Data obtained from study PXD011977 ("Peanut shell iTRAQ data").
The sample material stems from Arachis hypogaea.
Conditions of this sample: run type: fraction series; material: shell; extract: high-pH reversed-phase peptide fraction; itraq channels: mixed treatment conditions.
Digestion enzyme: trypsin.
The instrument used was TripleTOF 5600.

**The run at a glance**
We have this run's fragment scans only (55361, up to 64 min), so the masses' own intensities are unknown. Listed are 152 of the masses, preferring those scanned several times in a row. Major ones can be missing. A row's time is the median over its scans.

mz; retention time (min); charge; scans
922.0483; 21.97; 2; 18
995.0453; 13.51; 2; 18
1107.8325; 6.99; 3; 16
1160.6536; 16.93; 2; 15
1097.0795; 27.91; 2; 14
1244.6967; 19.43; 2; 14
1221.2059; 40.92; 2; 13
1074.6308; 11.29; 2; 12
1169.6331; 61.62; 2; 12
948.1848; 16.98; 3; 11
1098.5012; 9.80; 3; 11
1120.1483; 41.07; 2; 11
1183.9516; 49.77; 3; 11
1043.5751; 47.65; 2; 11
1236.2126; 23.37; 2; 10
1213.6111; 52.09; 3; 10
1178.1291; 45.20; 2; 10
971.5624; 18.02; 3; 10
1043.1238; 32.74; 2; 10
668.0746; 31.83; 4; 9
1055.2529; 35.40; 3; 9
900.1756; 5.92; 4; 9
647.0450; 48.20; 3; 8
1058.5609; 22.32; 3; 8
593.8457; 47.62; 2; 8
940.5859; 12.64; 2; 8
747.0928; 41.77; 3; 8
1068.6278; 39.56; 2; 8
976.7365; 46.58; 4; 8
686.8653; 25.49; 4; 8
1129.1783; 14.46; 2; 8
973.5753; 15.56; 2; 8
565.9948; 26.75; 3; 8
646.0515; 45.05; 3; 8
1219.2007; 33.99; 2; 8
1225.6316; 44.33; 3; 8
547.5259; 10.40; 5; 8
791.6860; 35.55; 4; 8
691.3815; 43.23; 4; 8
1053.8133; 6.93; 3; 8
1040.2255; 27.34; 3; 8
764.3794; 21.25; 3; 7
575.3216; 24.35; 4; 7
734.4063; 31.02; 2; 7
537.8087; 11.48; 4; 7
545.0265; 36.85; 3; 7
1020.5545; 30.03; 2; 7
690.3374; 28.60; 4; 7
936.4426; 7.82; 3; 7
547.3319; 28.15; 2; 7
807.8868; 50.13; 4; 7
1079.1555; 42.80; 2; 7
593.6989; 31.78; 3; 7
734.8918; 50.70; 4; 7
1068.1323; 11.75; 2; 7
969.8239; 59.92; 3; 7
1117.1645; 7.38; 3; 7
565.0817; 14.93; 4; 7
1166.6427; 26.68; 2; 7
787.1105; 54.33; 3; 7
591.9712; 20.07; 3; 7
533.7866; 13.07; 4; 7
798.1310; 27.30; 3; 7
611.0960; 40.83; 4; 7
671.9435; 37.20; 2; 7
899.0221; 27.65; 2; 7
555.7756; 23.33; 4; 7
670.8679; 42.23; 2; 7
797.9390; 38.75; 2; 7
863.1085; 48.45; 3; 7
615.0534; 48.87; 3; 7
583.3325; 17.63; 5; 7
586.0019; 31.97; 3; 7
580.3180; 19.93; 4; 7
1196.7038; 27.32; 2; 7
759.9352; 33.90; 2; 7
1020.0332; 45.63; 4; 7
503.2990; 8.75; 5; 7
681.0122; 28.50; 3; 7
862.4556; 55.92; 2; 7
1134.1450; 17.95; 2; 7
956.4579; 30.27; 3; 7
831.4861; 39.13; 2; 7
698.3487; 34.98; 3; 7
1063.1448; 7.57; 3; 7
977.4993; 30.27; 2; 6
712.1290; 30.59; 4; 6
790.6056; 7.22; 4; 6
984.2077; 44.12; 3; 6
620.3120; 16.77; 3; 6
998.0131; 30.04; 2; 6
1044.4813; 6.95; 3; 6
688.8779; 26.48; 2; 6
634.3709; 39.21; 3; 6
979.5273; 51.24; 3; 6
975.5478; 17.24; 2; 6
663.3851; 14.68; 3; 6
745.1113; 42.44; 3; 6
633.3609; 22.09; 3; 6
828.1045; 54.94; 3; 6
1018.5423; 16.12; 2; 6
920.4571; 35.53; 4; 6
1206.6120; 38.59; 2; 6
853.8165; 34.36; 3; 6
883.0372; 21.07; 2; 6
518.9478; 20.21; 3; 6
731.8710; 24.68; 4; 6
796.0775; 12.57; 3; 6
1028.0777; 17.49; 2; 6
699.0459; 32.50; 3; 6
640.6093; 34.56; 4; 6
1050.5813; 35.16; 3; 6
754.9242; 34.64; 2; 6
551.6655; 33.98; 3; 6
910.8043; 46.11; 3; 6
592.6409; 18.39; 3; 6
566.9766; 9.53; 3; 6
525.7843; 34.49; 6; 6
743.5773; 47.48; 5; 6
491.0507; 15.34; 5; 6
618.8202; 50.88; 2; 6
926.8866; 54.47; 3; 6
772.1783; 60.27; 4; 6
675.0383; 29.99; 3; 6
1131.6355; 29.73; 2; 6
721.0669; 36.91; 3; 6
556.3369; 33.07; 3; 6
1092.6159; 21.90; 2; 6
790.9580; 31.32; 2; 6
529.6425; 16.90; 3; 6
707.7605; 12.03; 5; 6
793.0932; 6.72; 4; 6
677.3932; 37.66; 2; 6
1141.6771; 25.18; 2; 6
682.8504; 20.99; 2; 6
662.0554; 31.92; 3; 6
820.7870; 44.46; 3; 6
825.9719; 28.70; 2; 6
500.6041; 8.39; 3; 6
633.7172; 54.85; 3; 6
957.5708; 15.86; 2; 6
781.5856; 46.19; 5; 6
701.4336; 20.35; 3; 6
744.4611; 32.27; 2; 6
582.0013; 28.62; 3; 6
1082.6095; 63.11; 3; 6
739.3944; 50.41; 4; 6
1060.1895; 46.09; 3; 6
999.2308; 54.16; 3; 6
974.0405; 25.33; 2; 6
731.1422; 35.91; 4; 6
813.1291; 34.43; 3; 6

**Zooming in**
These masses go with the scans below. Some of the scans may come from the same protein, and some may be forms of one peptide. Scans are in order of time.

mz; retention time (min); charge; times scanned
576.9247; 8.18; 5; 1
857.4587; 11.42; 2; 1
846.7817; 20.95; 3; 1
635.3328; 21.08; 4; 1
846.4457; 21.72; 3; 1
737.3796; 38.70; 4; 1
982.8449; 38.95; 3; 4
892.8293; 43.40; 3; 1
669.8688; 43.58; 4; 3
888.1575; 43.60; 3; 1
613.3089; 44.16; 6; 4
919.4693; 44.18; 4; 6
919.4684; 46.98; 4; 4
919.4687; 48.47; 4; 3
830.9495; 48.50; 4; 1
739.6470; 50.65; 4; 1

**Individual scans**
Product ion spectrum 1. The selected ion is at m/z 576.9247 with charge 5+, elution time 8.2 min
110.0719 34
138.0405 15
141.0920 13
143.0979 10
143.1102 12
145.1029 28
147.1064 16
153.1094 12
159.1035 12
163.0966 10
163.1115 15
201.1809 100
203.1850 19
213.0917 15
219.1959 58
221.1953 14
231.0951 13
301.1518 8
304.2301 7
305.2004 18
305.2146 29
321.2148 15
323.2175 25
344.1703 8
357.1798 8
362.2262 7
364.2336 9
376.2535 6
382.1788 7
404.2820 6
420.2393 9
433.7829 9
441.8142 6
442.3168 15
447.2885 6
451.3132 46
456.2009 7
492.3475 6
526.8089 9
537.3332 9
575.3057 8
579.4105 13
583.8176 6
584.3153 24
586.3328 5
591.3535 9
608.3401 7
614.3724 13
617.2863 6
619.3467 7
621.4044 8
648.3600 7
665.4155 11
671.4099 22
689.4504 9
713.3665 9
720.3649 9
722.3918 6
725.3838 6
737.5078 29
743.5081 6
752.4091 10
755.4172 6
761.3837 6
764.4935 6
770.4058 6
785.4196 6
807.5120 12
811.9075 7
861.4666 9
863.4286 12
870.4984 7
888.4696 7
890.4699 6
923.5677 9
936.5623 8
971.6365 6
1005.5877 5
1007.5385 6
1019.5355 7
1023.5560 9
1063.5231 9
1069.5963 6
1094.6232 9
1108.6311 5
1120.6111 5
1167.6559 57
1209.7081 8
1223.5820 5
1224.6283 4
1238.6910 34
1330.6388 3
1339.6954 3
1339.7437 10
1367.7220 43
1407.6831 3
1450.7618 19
Plausible peptides:
- (+304.21)-K(+304.21)EGEDAETATEEVK(+304.21)K(+304.21) | high
Fragment ions: b2^2+ = 433.7829, y2^2+ = 442.3168, y1 = 451.3132, b4^2+ = 526.8089, b5^2+ = 584.3153, y6^2+ = 671.4099, b1 = 737.5078, b9^2+ = 770.4058, b3 = 923.5677, b5 = 1167.6559, b6 = 1238.6910, b7 = 1367.7220, b8-H2O = 1450.7618

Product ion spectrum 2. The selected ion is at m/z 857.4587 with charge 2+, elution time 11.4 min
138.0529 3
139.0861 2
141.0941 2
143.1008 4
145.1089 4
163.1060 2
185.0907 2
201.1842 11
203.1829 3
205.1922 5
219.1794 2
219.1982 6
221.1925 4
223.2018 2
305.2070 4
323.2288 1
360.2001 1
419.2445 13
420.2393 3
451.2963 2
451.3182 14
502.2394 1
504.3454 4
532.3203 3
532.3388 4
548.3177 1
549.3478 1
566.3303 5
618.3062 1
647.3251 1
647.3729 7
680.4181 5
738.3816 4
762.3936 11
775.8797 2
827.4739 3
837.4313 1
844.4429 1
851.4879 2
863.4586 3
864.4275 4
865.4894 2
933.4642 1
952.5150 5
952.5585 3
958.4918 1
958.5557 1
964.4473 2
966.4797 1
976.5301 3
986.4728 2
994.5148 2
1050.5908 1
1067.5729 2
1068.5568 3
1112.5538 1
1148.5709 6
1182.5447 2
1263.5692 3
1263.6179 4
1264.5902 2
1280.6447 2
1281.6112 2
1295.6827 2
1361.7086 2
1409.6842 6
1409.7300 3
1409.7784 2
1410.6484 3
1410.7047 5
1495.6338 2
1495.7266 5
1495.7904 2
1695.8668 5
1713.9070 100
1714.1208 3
Plausible peptides:
- (+304.21)-NLDDTIGDDK(+304.21) | high
Fragment ions: y1 = 451.3182, a2 = 504.3454, b2 = 532.3388, b3 = 647.3729, y4 = 738.3816, b4 = 762.3936, y5 = 851.4879, y6 = 952.5150, b6 = 976.5301, y7 = 1067.5729, b8 = 1148.5709, b9 = 1263.6179, y9 = 1295.6827, parent = 1713.9070

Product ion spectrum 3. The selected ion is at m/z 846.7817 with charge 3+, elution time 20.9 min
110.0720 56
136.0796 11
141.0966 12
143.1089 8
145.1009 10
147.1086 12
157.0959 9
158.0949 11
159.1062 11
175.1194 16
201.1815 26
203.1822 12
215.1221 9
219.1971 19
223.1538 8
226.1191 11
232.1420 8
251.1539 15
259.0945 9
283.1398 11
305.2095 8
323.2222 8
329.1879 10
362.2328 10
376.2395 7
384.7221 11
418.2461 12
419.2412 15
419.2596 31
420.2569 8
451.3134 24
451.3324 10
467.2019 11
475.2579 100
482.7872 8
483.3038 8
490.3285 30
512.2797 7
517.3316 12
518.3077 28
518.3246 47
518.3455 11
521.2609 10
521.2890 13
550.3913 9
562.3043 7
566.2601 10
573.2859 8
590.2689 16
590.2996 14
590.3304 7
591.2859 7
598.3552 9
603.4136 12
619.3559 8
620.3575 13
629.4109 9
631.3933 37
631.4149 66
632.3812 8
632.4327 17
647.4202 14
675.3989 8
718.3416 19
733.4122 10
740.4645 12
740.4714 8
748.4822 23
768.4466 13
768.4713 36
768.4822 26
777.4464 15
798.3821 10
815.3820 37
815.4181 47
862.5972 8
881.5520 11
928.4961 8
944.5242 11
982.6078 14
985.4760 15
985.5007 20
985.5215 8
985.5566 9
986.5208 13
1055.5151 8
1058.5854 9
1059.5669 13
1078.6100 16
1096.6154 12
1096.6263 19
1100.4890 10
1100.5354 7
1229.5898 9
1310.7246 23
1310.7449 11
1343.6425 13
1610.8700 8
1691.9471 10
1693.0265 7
Plausible peptides:
- (+304.21)-NVLHLTNVDQN(+0.98)GLPQN(+0.98)GSVGR | high
Fragment ions: H immonium = 110.0720, y1-NH3 = 158.0949, y1 = 175.1194, y2 = 232.1420, y4 = 418.2461, b1 = 419.2596, y5 = 475.2579, a2 = 490.3285, b2 = 518.3246, y6 = 590.2996, b8^2+ = 598.3552, a3 = 603.4136, b3 = 631.4149, y7 = 718.3416, a4 = 740.4714, b4 = 768.4713, y8-NH3 = 798.3821, y8 = 815.4181, b5 = 881.5520, y9 = 928.4961, b6 = 982.6078, y10 = 985.5007, b7-H2O = 1078.6100, b7 = 1096.6263, y11 = 1100.5354, b9 = 1310.7449, y13 = 1343.6425, b12 = 1610.8700

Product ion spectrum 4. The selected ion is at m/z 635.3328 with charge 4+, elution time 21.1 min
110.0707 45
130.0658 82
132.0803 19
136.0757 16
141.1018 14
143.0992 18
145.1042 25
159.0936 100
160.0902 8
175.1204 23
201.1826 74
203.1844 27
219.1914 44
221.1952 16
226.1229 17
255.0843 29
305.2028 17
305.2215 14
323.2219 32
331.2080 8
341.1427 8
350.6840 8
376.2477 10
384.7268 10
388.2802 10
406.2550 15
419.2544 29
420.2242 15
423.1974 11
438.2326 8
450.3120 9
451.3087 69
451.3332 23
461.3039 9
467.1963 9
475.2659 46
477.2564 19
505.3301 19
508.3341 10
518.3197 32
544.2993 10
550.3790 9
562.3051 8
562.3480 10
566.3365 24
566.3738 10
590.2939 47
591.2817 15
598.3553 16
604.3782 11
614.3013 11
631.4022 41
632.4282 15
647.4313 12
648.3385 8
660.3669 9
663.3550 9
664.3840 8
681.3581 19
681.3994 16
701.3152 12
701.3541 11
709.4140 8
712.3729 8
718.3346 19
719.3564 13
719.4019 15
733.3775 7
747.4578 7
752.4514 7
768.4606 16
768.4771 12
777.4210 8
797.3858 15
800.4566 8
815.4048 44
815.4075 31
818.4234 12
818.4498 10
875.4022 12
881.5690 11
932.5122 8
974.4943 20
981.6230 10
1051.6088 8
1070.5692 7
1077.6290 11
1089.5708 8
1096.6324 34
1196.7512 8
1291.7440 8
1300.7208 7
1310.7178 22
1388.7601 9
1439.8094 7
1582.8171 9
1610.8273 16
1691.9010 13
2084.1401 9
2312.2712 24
The same neutral mass as scan 3, at another charge and at about the same time. The peaks in common include that scan's b7, b8^2+, b9, y1, y5, y6, y7 and y8.
Plausible peptides:
- (+304.21)-NVLHLTNVDQN(+0.98)GLPQN(+0.98)GSVGR | medium
- (+304.21)-NVLHLTNVDQNGLPQN(+0.98)GSVGR as its M+1 isotope | very low
Fragment ions for the leading candidate: H immonium = 110.0707, y1 = 175.1204, y3 = 331.2080, internal PQN(+0.98) = 341.1427, b1 = 419.2544, y5 = 475.2659, b2 = 518.3197, y6 = 590.2939, b8^2+ = 598.3553, b3 = 631.4022, y7-NH3 = 701.3152, y7 = 718.3346, b4 = 768.4606, b11^2+ = 777.4210, y8-H2O = 797.3858, y8 = 815.4048, b7 = 1096.6324, b9 = 1310.7178, b12 = 1610.8273

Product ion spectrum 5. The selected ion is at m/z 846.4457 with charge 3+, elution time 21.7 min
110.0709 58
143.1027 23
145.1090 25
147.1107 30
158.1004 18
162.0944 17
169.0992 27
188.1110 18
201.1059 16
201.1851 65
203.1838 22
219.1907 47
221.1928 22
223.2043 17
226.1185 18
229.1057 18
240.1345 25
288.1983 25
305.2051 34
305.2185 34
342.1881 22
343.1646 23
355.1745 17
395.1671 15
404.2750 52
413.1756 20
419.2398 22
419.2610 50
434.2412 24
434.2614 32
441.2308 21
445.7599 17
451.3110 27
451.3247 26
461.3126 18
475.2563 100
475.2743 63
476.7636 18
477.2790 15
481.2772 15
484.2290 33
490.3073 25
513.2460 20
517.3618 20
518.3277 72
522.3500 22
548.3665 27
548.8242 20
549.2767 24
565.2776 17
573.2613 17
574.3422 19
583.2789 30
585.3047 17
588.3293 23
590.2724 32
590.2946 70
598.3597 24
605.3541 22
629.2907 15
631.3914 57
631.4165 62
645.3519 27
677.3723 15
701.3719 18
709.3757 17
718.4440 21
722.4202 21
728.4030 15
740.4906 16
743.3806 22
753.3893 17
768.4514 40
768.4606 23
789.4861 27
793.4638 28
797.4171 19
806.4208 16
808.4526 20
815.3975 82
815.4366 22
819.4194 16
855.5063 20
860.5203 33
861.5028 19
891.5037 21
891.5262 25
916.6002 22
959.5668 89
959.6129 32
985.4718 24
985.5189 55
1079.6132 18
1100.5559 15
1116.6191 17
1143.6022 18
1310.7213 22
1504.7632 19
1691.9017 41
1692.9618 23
Compared with scan 3, the neutral mass is about 1.01 Da lighter. The peaks in common include that scan's b2, b3, b4, b8^2+, b9, y5, y6 and y10.
Plausible peptides:
- (+304.21)-NVLHLTNVDQNGLPQN(+0.98)GSVGR | high
Fragment ions: H immonium = 110.0709, internal VDQ = 343.1646, b1 = 419.2610, y5 = 475.2563, b2 = 518.3277, b7^2+ = 548.8242, y6-NH3 = 573.2613, y6 = 590.2946, b8^2+ = 598.3597, b3 = 631.4165, b4 = 768.4606, y8 = 815.3975, y10 = 985.5189, b7-NH3 = 1079.6132, b9 = 1310.7213

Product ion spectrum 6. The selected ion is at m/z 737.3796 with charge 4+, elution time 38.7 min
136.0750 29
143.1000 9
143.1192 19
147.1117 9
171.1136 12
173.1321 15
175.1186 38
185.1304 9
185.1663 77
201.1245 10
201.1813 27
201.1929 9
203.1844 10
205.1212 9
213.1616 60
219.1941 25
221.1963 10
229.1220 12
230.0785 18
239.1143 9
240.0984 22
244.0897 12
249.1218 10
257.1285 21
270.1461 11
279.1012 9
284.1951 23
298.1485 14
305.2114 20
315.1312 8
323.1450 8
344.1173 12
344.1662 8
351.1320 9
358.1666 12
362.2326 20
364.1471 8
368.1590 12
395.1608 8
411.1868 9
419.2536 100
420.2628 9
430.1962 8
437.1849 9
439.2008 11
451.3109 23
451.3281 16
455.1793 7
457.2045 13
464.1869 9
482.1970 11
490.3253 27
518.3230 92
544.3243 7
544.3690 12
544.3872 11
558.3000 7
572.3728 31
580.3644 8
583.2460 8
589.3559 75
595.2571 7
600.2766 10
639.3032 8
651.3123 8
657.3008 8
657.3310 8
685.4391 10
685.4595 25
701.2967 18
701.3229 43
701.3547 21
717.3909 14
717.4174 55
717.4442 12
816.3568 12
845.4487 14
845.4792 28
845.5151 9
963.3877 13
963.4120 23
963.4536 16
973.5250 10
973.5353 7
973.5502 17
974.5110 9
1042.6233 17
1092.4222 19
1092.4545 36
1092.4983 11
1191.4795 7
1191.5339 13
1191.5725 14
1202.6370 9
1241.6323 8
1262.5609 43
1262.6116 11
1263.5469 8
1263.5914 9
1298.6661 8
Plausible peptides:
- (+304.21)-NVAQQQQTGGAADQLASLSLNDNLVS | fairly high
Fragment ions: cleaved tag = 305.2114, internal ADQ = 315.1312, internal NDN = 344.1173, b1 = 419.2536, internal LNDN = 457.2045, a2 = 490.3253, b2 = 518.3230, b3 = 589.3559, b4 = 717.4174, b5 = 845.4792, b6 = 973.5353, y9 = 974.5110, b8 = 1202.6370, b10-H2O = 1298.6661

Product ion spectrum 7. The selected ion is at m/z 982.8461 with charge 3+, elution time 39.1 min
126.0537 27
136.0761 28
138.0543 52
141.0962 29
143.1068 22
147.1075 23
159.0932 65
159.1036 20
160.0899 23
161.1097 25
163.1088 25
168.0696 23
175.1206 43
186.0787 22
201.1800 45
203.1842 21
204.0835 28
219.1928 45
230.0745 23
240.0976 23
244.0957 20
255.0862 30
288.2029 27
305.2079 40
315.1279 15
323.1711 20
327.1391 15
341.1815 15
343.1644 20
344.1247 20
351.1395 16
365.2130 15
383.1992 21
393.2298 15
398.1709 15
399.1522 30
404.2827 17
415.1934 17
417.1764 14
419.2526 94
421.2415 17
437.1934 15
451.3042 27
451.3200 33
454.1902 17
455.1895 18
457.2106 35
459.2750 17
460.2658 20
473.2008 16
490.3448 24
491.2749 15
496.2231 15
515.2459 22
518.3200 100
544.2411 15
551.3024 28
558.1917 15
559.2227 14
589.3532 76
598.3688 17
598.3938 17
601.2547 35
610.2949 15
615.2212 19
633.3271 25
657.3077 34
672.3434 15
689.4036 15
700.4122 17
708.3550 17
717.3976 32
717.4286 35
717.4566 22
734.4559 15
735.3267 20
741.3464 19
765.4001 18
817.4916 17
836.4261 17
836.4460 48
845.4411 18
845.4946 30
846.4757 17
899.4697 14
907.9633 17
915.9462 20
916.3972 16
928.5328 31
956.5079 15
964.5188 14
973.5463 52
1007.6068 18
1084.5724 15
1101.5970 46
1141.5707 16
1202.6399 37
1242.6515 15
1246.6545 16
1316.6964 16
The same neutral mass as scan 6, in a different charge state and at about the same time. Shared peaks include scan 6's b1, b2, b3, b4, b5, b6 and b8.
Plausible peptides:
- (+304.21)-NVAQQQQTGGAADQLASLSLNDNLVS | fairly high
Fragment ions: internal ADQ = 315.1279, internal LND = 343.1644, internal QQTG = 415.1934, b1 = 419.2526, b2 = 518.3200, b3 = 589.3532, b4 = 717.4286, b5 = 845.4946, b6-NH3 = 956.5079, b6 = 973.5463, b7-NH3 = 1084.5724, b7 = 1101.5970, b8 = 1202.6399, b9-NH3 = 1242.6515, b10 = 1316.6964

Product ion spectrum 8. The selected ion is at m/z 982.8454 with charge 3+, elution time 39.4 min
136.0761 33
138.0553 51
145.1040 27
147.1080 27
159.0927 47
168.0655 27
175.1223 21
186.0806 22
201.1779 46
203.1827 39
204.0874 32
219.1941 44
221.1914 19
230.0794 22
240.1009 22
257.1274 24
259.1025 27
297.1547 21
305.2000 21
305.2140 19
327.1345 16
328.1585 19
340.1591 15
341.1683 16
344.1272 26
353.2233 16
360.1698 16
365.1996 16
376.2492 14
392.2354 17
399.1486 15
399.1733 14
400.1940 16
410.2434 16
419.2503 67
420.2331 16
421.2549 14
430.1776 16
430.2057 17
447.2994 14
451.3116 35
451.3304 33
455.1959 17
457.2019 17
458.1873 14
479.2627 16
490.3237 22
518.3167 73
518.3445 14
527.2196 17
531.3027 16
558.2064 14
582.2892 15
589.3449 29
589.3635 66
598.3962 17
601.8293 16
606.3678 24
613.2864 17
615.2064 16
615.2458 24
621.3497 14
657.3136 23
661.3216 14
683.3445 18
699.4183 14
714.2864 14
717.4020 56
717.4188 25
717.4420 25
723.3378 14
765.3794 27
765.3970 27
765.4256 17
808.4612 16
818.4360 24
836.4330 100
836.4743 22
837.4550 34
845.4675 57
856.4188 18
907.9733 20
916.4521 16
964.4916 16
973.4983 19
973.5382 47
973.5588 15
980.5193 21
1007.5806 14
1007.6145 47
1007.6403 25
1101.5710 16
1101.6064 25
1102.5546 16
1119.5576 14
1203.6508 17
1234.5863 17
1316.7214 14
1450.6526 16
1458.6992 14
Same precursor as scan 7 and at about the same time. The peaks in common include scan 7's b1, b2, b3, b4, b6 and b7.
Plausible peptides:
- (+304.21)-NVAQQQQTGGAADQLASLSLNDNLVS | fairly high
Fragment ions: cleaved tag = 305.2140, b1 = 419.2503, a2 = 490.3237, b2 = 518.3167, b3 = 589.3635, y6 = 661.3216, b4-H2O = 699.4183, b4 = 717.4188, b5 = 845.4675, b6 = 973.5382, b7 = 1101.6064

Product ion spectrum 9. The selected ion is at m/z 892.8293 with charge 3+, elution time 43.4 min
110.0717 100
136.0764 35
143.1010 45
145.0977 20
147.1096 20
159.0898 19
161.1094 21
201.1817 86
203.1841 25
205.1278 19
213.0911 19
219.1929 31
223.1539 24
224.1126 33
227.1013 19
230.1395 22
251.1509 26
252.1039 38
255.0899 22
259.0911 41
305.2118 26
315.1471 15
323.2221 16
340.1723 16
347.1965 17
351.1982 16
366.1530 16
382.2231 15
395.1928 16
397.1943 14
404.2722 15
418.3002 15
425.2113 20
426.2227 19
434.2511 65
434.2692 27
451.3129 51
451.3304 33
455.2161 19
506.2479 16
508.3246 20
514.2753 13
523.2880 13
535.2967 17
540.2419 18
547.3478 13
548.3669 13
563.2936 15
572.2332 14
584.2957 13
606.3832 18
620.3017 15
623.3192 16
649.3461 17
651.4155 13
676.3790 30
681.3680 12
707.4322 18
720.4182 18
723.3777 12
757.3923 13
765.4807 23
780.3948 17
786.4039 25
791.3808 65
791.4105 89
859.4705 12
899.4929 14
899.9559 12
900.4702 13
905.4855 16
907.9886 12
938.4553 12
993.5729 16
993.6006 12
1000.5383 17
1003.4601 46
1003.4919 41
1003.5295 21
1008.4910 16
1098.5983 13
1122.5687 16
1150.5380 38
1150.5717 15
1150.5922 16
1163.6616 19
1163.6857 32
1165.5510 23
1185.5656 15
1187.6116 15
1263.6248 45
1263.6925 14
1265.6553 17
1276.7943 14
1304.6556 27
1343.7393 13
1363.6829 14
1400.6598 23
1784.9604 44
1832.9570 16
Plausible peptides:
- (+304.21)-EIEDPDFIHIGIDINSIK(+304.21) | high
Fragment ions: H immonium = 110.0717, cleaved tag = 305.2118, b1 = 434.2511, y1 = 451.3129, internal IEDP = 455.2161, b2 = 547.3478, b3 = 676.3790, y10^2+ = 707.4322, b10^2+ = 757.3923, y4 = 765.4807, b4 = 791.4105, b13^2+ = 899.9559, y6 = 993.6006, b6 = 1003.4919, a7 = 1122.5687, b7 = 1150.5717, y8 = 1163.6857, b8 = 1263.6248, y9 = 1276.7943

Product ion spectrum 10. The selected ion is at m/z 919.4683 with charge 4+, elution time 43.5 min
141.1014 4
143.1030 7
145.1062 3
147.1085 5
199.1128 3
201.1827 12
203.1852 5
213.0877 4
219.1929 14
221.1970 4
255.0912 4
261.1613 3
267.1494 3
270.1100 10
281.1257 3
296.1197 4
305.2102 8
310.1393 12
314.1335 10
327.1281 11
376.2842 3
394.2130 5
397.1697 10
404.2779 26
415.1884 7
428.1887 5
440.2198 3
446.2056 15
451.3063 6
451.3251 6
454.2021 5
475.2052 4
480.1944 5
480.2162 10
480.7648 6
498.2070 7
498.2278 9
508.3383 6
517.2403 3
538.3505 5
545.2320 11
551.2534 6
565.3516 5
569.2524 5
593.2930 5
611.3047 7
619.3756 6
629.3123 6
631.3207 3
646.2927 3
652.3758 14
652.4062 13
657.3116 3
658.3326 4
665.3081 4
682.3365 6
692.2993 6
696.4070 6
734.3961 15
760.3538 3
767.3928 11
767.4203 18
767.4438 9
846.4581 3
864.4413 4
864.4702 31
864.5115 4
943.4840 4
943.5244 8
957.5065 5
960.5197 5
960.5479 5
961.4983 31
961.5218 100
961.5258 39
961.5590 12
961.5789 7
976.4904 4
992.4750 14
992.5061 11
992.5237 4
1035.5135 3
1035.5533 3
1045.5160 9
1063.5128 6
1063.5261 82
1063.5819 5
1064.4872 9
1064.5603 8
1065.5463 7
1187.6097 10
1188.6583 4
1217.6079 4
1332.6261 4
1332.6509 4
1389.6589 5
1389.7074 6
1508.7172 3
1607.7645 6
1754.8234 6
Plausible peptides:
- (+304.21)-VSQN(+0.98)GSNAPGDGFAFFIAPTDTTIPPN(+0.98)SGGK(+304.21) | high
Fragment ions: internal PGD = 270.1100, cleaved tag = 305.2102, internal PPN(+0.98) = 310.1393, internal PTD = 314.1335, internal PGDG = 327.1281, a1 = 376.2842, internal PPN(+0.98)S = 397.1697, b1 = 404.2779, y1 = 451.3251, y2 = 508.3383, internal PGDGFA = 545.2320, y3 = 565.3516, b3 = 619.3756, internal PTDTTI = 629.3123, b4 = 734.3961, y5 = 767.4203, y6-H2O = 846.4581, y6 = 864.4702, y7-H2O = 943.5244, y7 = 961.5258, b7 = 992.5061, b8-H2O = 1045.5160, b8 = 1063.5261, b10 = 1217.6079, b11 = 1332.6261, b12 = 1389.6589, b14 = 1607.7645, b15 = 1754.8234

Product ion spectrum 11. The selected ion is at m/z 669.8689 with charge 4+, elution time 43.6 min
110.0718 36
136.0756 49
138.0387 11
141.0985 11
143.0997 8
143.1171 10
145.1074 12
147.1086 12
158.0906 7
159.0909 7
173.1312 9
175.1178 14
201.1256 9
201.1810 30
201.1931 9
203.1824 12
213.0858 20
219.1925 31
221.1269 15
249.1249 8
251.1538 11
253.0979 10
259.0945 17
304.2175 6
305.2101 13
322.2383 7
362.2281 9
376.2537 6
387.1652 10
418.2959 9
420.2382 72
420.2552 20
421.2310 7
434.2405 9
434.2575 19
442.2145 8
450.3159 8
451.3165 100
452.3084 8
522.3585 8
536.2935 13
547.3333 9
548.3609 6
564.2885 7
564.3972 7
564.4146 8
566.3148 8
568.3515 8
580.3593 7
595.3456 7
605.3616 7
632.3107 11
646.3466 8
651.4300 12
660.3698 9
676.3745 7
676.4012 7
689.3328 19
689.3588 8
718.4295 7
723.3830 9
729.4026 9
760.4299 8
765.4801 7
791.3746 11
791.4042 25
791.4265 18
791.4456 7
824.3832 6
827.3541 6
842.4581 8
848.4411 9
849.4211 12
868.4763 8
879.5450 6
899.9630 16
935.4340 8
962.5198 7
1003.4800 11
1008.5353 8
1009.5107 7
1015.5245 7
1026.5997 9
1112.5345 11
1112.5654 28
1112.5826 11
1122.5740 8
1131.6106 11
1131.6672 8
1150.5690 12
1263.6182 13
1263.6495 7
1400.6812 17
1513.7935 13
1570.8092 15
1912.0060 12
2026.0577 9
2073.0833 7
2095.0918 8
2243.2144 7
The same neutral mass as scan 9, in a different charge state and at about the same time. Recurring here: that scan's b3, b4, b6, b7, b8, b13^2+, y1 and y4.
Plausible peptides:
- (+304.21)-EIEDPDFIHIGIDINSIK(+304.21) | high
Fragment ions: H immonium = 110.0718, b1 = 434.2575, y1 = 451.3165, b2 = 547.3333, y2 = 564.3972, y3 = 651.4300, b3 = 676.3745, internal PDFIHI = 723.3830, y4 = 765.4801, b4 = 791.4042, b12^2+ = 842.4581, b13^2+ = 899.9630, b6 = 1003.4800, b7 = 1150.5690, b8 = 1263.6495, b9 = 1400.6812, b10 = 1513.7935, b11 = 1570.8092, b14 = 1912.0060, b15 = 2026.0577, b16-H2O = 2095.0918, y17 = 2243.2144

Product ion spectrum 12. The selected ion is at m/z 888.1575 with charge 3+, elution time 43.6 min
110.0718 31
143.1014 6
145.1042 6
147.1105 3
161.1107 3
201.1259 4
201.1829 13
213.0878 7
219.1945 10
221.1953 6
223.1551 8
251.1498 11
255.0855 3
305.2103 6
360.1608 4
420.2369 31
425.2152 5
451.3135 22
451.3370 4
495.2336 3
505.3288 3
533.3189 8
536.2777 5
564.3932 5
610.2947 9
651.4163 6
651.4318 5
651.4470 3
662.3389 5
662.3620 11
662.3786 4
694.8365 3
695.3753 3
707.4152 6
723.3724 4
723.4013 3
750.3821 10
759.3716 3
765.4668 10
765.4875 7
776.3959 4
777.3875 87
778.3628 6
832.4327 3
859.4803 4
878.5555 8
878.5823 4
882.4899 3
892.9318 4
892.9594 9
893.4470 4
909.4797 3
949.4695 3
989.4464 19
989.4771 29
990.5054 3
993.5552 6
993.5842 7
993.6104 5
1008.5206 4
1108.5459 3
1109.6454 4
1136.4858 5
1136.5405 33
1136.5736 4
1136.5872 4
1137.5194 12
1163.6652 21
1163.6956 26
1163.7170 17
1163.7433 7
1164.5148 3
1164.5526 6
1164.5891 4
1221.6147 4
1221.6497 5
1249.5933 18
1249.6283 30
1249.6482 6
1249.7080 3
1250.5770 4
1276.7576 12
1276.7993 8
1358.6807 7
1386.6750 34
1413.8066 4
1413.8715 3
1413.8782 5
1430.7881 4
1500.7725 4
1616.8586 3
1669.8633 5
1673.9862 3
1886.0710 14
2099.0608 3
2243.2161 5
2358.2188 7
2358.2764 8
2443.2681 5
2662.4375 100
Plausible peptides:
- (+304.21)-DIEDPDFIHIGIDINSIK(+304.21) | high
Fragment ions: H immonium = 110.0718, internal DP = 213.0878, internal IH-CO = 223.1551, internal IH = 251.1498, cleaved tag = 305.2103, b1 = 420.2369, y1 = 451.3135, a2 = 505.3288, b2 = 533.3189, y2 = 564.3932, internal PDFIH = 610.2947, y3 = 651.4318, b3 = 662.3620, y10^2+ = 707.4152, b10^2+ = 750.3821, b4-H2O = 759.3716, y4 = 765.4875, b4 = 777.3875, y5 = 878.5555, parent-NH3^3+ = 882.4899, b13^2+ = 892.9594, b6 = 989.4771, y6 = 993.5842, a7 = 1108.5459, b7 = 1136.5405, y8 = 1163.6956, b8 = 1249.6283, y9 = 1276.7576, a9 = 1358.6807, b9 = 1386.6750, y10 = 1413.8066, b12 = 1669.8633, y12 = 1673.9862, y14 = 1886.0710, b16 = 2099.0608, y17 = 2243.2161, parent = 2662.4375

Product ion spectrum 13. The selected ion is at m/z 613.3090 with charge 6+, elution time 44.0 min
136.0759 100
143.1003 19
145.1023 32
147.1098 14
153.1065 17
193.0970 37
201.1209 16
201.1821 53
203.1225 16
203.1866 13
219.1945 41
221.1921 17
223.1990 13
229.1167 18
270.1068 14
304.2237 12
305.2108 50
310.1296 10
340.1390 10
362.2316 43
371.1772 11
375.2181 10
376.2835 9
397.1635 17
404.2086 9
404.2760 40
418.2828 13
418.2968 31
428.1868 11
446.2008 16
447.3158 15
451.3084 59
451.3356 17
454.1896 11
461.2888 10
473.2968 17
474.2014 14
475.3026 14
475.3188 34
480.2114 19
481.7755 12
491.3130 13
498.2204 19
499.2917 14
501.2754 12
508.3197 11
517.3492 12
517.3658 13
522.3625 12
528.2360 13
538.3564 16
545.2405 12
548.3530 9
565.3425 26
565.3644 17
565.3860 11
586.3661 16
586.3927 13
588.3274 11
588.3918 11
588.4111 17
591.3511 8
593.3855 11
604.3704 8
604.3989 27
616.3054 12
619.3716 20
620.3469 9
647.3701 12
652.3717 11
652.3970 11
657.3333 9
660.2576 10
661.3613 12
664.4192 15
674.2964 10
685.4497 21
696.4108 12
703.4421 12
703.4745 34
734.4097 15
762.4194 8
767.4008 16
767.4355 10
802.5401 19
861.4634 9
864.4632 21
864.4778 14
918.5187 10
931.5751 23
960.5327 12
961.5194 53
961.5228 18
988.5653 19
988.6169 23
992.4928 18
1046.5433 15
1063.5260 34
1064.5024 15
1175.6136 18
The same neutral mass as scan 10, at another charge. Recurring here: scan 10's b1, b3, b4, b7, b8, y3, y6 and y7.
Plausible peptides:
- (+304.21)-VSQN(+0.98)GSNAPGDGFAFFIAPTDTTIPPN(+0.98)SGGK(+304.21) | medium
- (+304.21)-VSQNGSN(+0.98)APGDGFAFFIAPTDTTIPPN(+0.98)SGGK(+304.21) | very low
Fragment ions for the leading candidate: cleaved tag = 305.2108, a1 = 376.2835, b1 = 404.2760, b2-H2O = 473.2968, b2 = 491.3130, y3 = 565.3644, y9^2+ = 588.3274, b3 = 619.3716, y4 = 652.3970, b4 = 734.4097, y6 = 864.4778, y7 = 961.5228, b7 = 992.4928, b8 = 1063.5260

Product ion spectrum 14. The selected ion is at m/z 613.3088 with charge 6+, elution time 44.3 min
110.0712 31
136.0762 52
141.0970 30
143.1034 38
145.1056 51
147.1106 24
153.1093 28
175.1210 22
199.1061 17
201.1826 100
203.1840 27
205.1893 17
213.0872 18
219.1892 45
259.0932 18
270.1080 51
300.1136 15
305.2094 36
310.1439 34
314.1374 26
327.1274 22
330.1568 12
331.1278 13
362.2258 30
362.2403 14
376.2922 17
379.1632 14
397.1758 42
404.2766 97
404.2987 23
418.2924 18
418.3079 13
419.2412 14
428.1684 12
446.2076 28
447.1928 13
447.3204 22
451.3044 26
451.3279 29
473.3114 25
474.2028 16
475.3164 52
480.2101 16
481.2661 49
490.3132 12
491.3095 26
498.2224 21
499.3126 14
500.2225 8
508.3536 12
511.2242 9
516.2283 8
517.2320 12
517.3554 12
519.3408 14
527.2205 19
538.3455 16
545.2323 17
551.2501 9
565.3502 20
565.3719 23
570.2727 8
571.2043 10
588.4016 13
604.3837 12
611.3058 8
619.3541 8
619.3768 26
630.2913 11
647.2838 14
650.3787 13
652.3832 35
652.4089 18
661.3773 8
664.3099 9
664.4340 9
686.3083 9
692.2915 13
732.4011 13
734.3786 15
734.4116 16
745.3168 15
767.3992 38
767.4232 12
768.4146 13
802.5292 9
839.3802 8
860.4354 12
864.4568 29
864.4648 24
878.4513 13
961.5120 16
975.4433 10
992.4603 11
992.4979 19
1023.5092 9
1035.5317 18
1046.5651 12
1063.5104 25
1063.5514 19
Same neutral mass as scan 10, at another charge. Recurring here: scan 10's b1, b3, b4, b7, y5, y6 and y7.
Plausible peptides:
- (+304.21)-VSQN(+0.98)GSNAPGDGFAFFIAPTDTTIPPN(+0.98)SGGK(+304.21) | fairly high
Fragment ions: internal PGD = 270.1080, internal PGDG = 327.1274, a1 = 376.2922, b1 = 404.2766, b2-H2O = 473.3114, y7^2+ = 481.2661, b2 = 491.3095, internal PTDTT = 516.2283, internal PGDGFA = 545.2323, y3 = 565.3719, b3 = 619.3768, y4 = 652.3832, b4 = 734.4116, y5 = 767.4232, b6-H2O = 860.4354, y6 = 864.4648, b6 = 878.4513, y7 = 961.5120, b7 = 992.4979, a8 = 1035.5317, b8 = 1063.5514

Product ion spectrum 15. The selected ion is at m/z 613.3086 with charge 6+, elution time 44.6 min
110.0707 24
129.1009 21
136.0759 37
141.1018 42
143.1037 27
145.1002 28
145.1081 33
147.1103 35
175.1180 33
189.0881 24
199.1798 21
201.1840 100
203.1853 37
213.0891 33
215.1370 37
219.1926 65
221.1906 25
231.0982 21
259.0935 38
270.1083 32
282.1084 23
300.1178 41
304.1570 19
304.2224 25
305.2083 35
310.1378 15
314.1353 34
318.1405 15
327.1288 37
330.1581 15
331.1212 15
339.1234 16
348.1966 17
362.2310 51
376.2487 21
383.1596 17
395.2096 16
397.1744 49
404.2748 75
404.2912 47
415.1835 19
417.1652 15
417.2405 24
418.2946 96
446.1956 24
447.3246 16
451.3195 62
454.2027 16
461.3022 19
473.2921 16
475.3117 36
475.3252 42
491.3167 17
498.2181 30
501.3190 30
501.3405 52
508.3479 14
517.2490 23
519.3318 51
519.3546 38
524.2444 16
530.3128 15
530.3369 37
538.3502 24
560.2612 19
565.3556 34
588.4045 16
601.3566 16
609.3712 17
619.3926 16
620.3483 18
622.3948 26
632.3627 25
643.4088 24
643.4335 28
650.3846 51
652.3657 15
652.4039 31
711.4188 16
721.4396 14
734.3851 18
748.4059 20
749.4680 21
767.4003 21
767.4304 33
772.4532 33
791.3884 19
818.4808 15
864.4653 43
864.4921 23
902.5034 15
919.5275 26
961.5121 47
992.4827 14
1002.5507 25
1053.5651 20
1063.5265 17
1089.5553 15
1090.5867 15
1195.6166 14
Same precursor as scan 14 and at about the same time. Recurring here: scan 14's b1, b2, b7, y5, y6 and y7.
Plausible peptides:
- (+304.21)-VSQN(+0.98)GSNAPGDGFAFFIAPTDTTIPPN(+0.98)SGGK(+304.21) | medium
- (+304.21)-VSQ(+0.98)NGSNAPGDGFAFFIAPTDTTIPPN(+0.98)SGGK(+304.21) | very low
Fragment ions for the leading candidate: cleaved tag = 305.2083, b1 = 404.2748, y1 = 451.3195, b2-H2O = 473.2921, b2 = 491.3167, y2 = 508.3479, y3 = 565.3556, b3-H2O = 601.3566, y4 = 652.4039, b4 = 734.3851, y5 = 767.4304, y6 = 864.4653, y7 = 961.5121, b7 = 992.4827, b8 = 1063.5265

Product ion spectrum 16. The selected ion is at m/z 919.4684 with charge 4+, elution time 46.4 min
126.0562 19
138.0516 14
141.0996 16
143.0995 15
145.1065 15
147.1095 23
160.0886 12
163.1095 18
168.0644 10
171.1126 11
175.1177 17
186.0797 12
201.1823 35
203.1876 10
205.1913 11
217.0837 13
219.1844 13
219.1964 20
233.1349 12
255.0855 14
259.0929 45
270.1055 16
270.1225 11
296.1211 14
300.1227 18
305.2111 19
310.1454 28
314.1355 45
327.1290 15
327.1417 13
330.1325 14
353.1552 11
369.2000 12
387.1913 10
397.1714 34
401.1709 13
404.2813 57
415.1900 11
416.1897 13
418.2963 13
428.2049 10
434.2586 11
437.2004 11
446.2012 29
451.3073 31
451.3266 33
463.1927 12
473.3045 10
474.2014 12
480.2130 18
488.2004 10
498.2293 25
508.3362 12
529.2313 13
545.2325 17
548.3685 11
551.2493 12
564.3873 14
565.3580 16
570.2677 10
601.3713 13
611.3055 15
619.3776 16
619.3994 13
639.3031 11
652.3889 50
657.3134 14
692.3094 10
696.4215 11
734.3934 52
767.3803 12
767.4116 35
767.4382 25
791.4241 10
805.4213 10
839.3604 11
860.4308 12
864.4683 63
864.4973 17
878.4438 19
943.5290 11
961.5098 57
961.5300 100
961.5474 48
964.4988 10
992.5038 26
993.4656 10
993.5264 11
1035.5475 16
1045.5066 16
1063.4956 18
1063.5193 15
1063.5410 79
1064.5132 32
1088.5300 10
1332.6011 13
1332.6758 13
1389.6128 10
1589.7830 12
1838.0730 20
The same precursor as scan 10, but 3 min later. Recurring here: scan 10's b7, b8, y1, y2, y3, y5, y6 and y7.
Plausible peptides:
- (+304.21)-VSQN(+0.98)GSNAPGDGFAFFIAPTDTTIPPN(+0.98)SGGK(+304.21) | fairly high
Fragment ions: internal PGD = 270.1055, internal PTD-H2O = 296.1211, cleaved tag = 305.2111, internal PTD = 314.1355, internal PGDG = 327.1290, internal PPN(+0.98)S = 397.1714, b1 = 404.2813, y1 = 451.3266, b2-H2O = 473.3045, y2 = 508.3362, internal PGDGFA = 545.2325, y3 = 565.3580, b3-H2O = 601.3713, b3 = 619.3776, y4 = 652.3889, b4 = 734.3934, y5 = 767.4116, b5 = 791.4241, b6-H2O = 860.4308, y6 = 864.4683, b6 = 878.4438, y7-H2O = 943.5290, y7 = 961.5300, a7 = 964.4988, b7 = 992.5038, b8-H2O = 1045.5066, b8 = 1063.5410

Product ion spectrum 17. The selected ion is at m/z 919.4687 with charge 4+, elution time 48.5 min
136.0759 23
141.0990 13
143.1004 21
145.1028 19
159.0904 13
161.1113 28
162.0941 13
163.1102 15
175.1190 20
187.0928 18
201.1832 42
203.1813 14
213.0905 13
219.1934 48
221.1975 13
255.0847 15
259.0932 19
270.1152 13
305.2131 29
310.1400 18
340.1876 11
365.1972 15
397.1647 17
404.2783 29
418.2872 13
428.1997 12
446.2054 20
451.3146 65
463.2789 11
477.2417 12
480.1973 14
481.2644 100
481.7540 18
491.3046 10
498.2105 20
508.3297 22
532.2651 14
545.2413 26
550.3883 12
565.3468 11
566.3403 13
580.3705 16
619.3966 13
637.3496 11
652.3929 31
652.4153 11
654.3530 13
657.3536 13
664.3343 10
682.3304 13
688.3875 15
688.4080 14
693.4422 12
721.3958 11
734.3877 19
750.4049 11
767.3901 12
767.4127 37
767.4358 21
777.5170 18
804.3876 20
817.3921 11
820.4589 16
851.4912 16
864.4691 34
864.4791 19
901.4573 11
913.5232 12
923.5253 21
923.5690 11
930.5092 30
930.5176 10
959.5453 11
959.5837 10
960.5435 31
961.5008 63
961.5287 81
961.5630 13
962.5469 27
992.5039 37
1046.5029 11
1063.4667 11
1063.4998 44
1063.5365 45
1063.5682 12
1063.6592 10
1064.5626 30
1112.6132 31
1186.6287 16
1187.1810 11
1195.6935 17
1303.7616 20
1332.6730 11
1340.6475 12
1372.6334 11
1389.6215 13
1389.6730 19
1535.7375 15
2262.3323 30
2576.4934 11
Same precursor as scan 16, but 2 min later. Shared peaks include scan 16's b7, b8, y1, y2, y4, y5, y6 and y7.
Plausible peptides:
- (+304.21)-VSQN(+0.98)GSNAPGDGFAFFIAPTDTTIPPN(+0.98)SGGK(+304.21) | fairly high
Fragment ions: cleaved tag = 305.2131, internal PPN(+0.98) = 310.1400, b1 = 404.2783, y1 = 451.3146, y7^2+ = 481.2644, b2 = 491.3046, y2 = 508.3297, y4 = 652.3929, b4 = 734.3877, y5-NH3 = 750.4049, y5 = 767.4127, y6 = 864.4691, y7 = 961.5287, b7 = 992.5039, b8-NH3 = 1046.5029, b8 = 1063.5365, b12-NH3 = 1372.6334, b12 = 1389.6730

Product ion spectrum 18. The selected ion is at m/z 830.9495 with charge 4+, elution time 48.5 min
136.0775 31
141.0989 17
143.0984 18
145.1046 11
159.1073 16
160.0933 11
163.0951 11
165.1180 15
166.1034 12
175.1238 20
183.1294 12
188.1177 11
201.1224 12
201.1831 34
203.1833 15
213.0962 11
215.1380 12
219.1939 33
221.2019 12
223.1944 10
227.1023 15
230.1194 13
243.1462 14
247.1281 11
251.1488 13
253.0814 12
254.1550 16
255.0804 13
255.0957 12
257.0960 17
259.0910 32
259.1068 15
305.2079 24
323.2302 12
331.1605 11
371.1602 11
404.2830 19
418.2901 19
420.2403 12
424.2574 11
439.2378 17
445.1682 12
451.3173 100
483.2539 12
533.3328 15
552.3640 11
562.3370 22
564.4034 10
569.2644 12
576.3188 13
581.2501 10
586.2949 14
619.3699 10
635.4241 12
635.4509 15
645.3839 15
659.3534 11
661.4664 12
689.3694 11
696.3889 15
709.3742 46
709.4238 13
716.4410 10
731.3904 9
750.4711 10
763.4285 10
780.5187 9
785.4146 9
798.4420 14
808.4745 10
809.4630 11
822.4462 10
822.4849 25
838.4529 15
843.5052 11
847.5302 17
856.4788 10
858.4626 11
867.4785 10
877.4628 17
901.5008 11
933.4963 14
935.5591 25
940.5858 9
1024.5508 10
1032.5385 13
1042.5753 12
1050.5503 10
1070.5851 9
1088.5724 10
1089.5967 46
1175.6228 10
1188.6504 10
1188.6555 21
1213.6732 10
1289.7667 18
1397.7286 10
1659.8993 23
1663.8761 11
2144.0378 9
Plausible peptides:
- (+304.21)-VTGM(+15.99)LLEMDQTEVLHLLESPEALK(+304.21) | fairly high
Fragment ions: b1 = 404.2830, y1 = 451.3173, y2 = 564.4034, y3 = 635.4509, b4 = 709.3742, b5 = 822.4849, b6 = 935.5591

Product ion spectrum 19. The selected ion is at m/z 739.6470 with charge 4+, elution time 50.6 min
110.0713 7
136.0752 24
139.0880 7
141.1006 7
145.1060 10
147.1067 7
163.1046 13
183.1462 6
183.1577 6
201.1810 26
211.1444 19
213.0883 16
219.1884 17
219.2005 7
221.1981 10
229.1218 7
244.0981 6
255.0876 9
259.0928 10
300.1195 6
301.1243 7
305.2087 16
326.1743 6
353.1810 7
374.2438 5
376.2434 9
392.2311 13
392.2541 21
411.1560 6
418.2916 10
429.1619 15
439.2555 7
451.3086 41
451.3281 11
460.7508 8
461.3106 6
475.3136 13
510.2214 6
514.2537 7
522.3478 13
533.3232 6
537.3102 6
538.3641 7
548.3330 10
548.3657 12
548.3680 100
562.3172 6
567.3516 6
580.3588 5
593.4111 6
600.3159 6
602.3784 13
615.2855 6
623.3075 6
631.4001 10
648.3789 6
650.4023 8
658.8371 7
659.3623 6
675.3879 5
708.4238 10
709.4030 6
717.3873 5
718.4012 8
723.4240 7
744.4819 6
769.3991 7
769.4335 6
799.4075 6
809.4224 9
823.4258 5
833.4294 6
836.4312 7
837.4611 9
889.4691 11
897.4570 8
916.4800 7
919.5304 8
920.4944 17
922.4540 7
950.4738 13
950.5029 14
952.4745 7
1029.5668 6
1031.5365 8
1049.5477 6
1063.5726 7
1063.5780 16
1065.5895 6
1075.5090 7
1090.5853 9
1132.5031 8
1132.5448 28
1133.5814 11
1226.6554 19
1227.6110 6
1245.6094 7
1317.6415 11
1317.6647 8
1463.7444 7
Plausible peptides:
- (+304.21)-TMLGENLYPLVEQLEPDN(+0.98)AAK(+304.21) as its M+1 isotope | medium
Fragment ions: Y immonium = 136.0752, y1 = 451.3281, y6^2+ = 460.7508, y2 = 522.3478, b2 = 537.3102, y4 = 708.4238, y6 = 920.4944, b6 = 950.5029, y7-H2O = 1031.5365, y7 = 1049.5477, b7 = 1063.5780, b8 = 1226.6554

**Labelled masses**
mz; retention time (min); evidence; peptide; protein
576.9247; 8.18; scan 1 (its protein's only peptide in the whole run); (+304.21)-K(+304.21)EGEDAETATEEVK(+304.21)K(+304.21); 40S ribosomal protein S8 (A0A445EWS2) (rests on one peptide)
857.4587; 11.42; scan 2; (+304.21)-NLDDTIGDDK(+304.21); Polyadenylate-binding protein (A0A444X3D0)
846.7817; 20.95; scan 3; (+304.21)-NVLHLTNVDQN(+0.98)GLPQN(+0.98)GSVGR; Legume lectin domain-containing protein (A0A445CGD5)
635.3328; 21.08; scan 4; (+304.21)-NVLHLTNVDQN(+0.98)GLPQN(+0.98)GSVGR (modification uncertain); Legume lectin domain-containing protein (A0A445CGD5)
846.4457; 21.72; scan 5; (+304.21)-NVLHLTNVDQNGLPQN(+0.98)GSVGR; Legume lectin domain-containing protein (A0A445CGD5)
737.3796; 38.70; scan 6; (+304.21)-NVAQQQQTGGAADQLASLSLNDNLVS; Polyadenylate-binding protein (A0A444X3D0)
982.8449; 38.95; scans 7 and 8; (+304.21)-NVAQQQQTGGAADQLASLSLNDNLVS; Polyadenylate-binding protein (A0A444X3D0)
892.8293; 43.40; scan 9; (+304.21)-EIEDPDFIHIGIDINSIK(+304.21); a variant or close relative of Legume lectin domain-containing protein (A0A445CGD5)
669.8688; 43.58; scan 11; (+304.21)-EIEDPDFIHIGIDINSIK(+304.21); a variant or close relative of Legume lectin domain-containing protein (A0A445CGD5)
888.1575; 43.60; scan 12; (+304.21)-DIEDPDFIHIGIDINSIK(+304.21); Legume lectin domain-containing protein (A0A445CGD5)
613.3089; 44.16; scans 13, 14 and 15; (+304.21)-VSQN(+0.98)GSNAPGDGFAFFIAPTDTTIPPN(+0.98)SGGK(+304.21); Legume lectin domain-containing protein (A0A445CGD5)
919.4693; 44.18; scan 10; (+304.21)-VSQN(+0.98)GSNAPGDGFAFFIAPTDTTIPPN(+0.98)SGGK(+304.21); Legume lectin domain-containing protein (A0A445CGD5)
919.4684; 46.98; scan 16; (+304.21)-VSQN(+0.98)GSNAPGDGFAFFIAPTDTTIPPN(+0.98)SGGK(+304.21); Legume lectin domain-containing protein (A0A445CGD5)
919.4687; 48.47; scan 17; (+304.21)-VSQN(+0.98)GSNAPGDGFAFFIAPTDTTIPPN(+0.98)SGGK(+304.21); Legume lectin domain-containing protein (A0A445CGD5)
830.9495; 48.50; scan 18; (+304.21)-VTGM(+15.99)LLEMDQTEVLHLLESPEALK(+304.21); Polyadenylate-binding protein (A0A444X3D0)
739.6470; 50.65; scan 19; (+304.21)-TMLGENLYPLVEQLEPDN(+0.98)AAK(+304.21) as its M+1 isotope (uncertain); Polyadenylate-binding protein (A0A444X3D0), if the peptide is right

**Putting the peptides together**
- Scans 2, 6, 7, 8 and 18: 3 peptides of Polyadenylate-binding protein (Ahy_B10g103251, A0A444X3D0). These scans cover residues 319-328, 592-615 and 627-652 of its 652 residues. Scan 19 may belong here too.
- Scans 3, 4, 5, 9, 10, 11, 12, 13, 14, 15, 16 and 17: 4 peptides of Legume lectin domain-containing protein (Ahy_A07g036498, A0A445CGD5) or of its close relatives.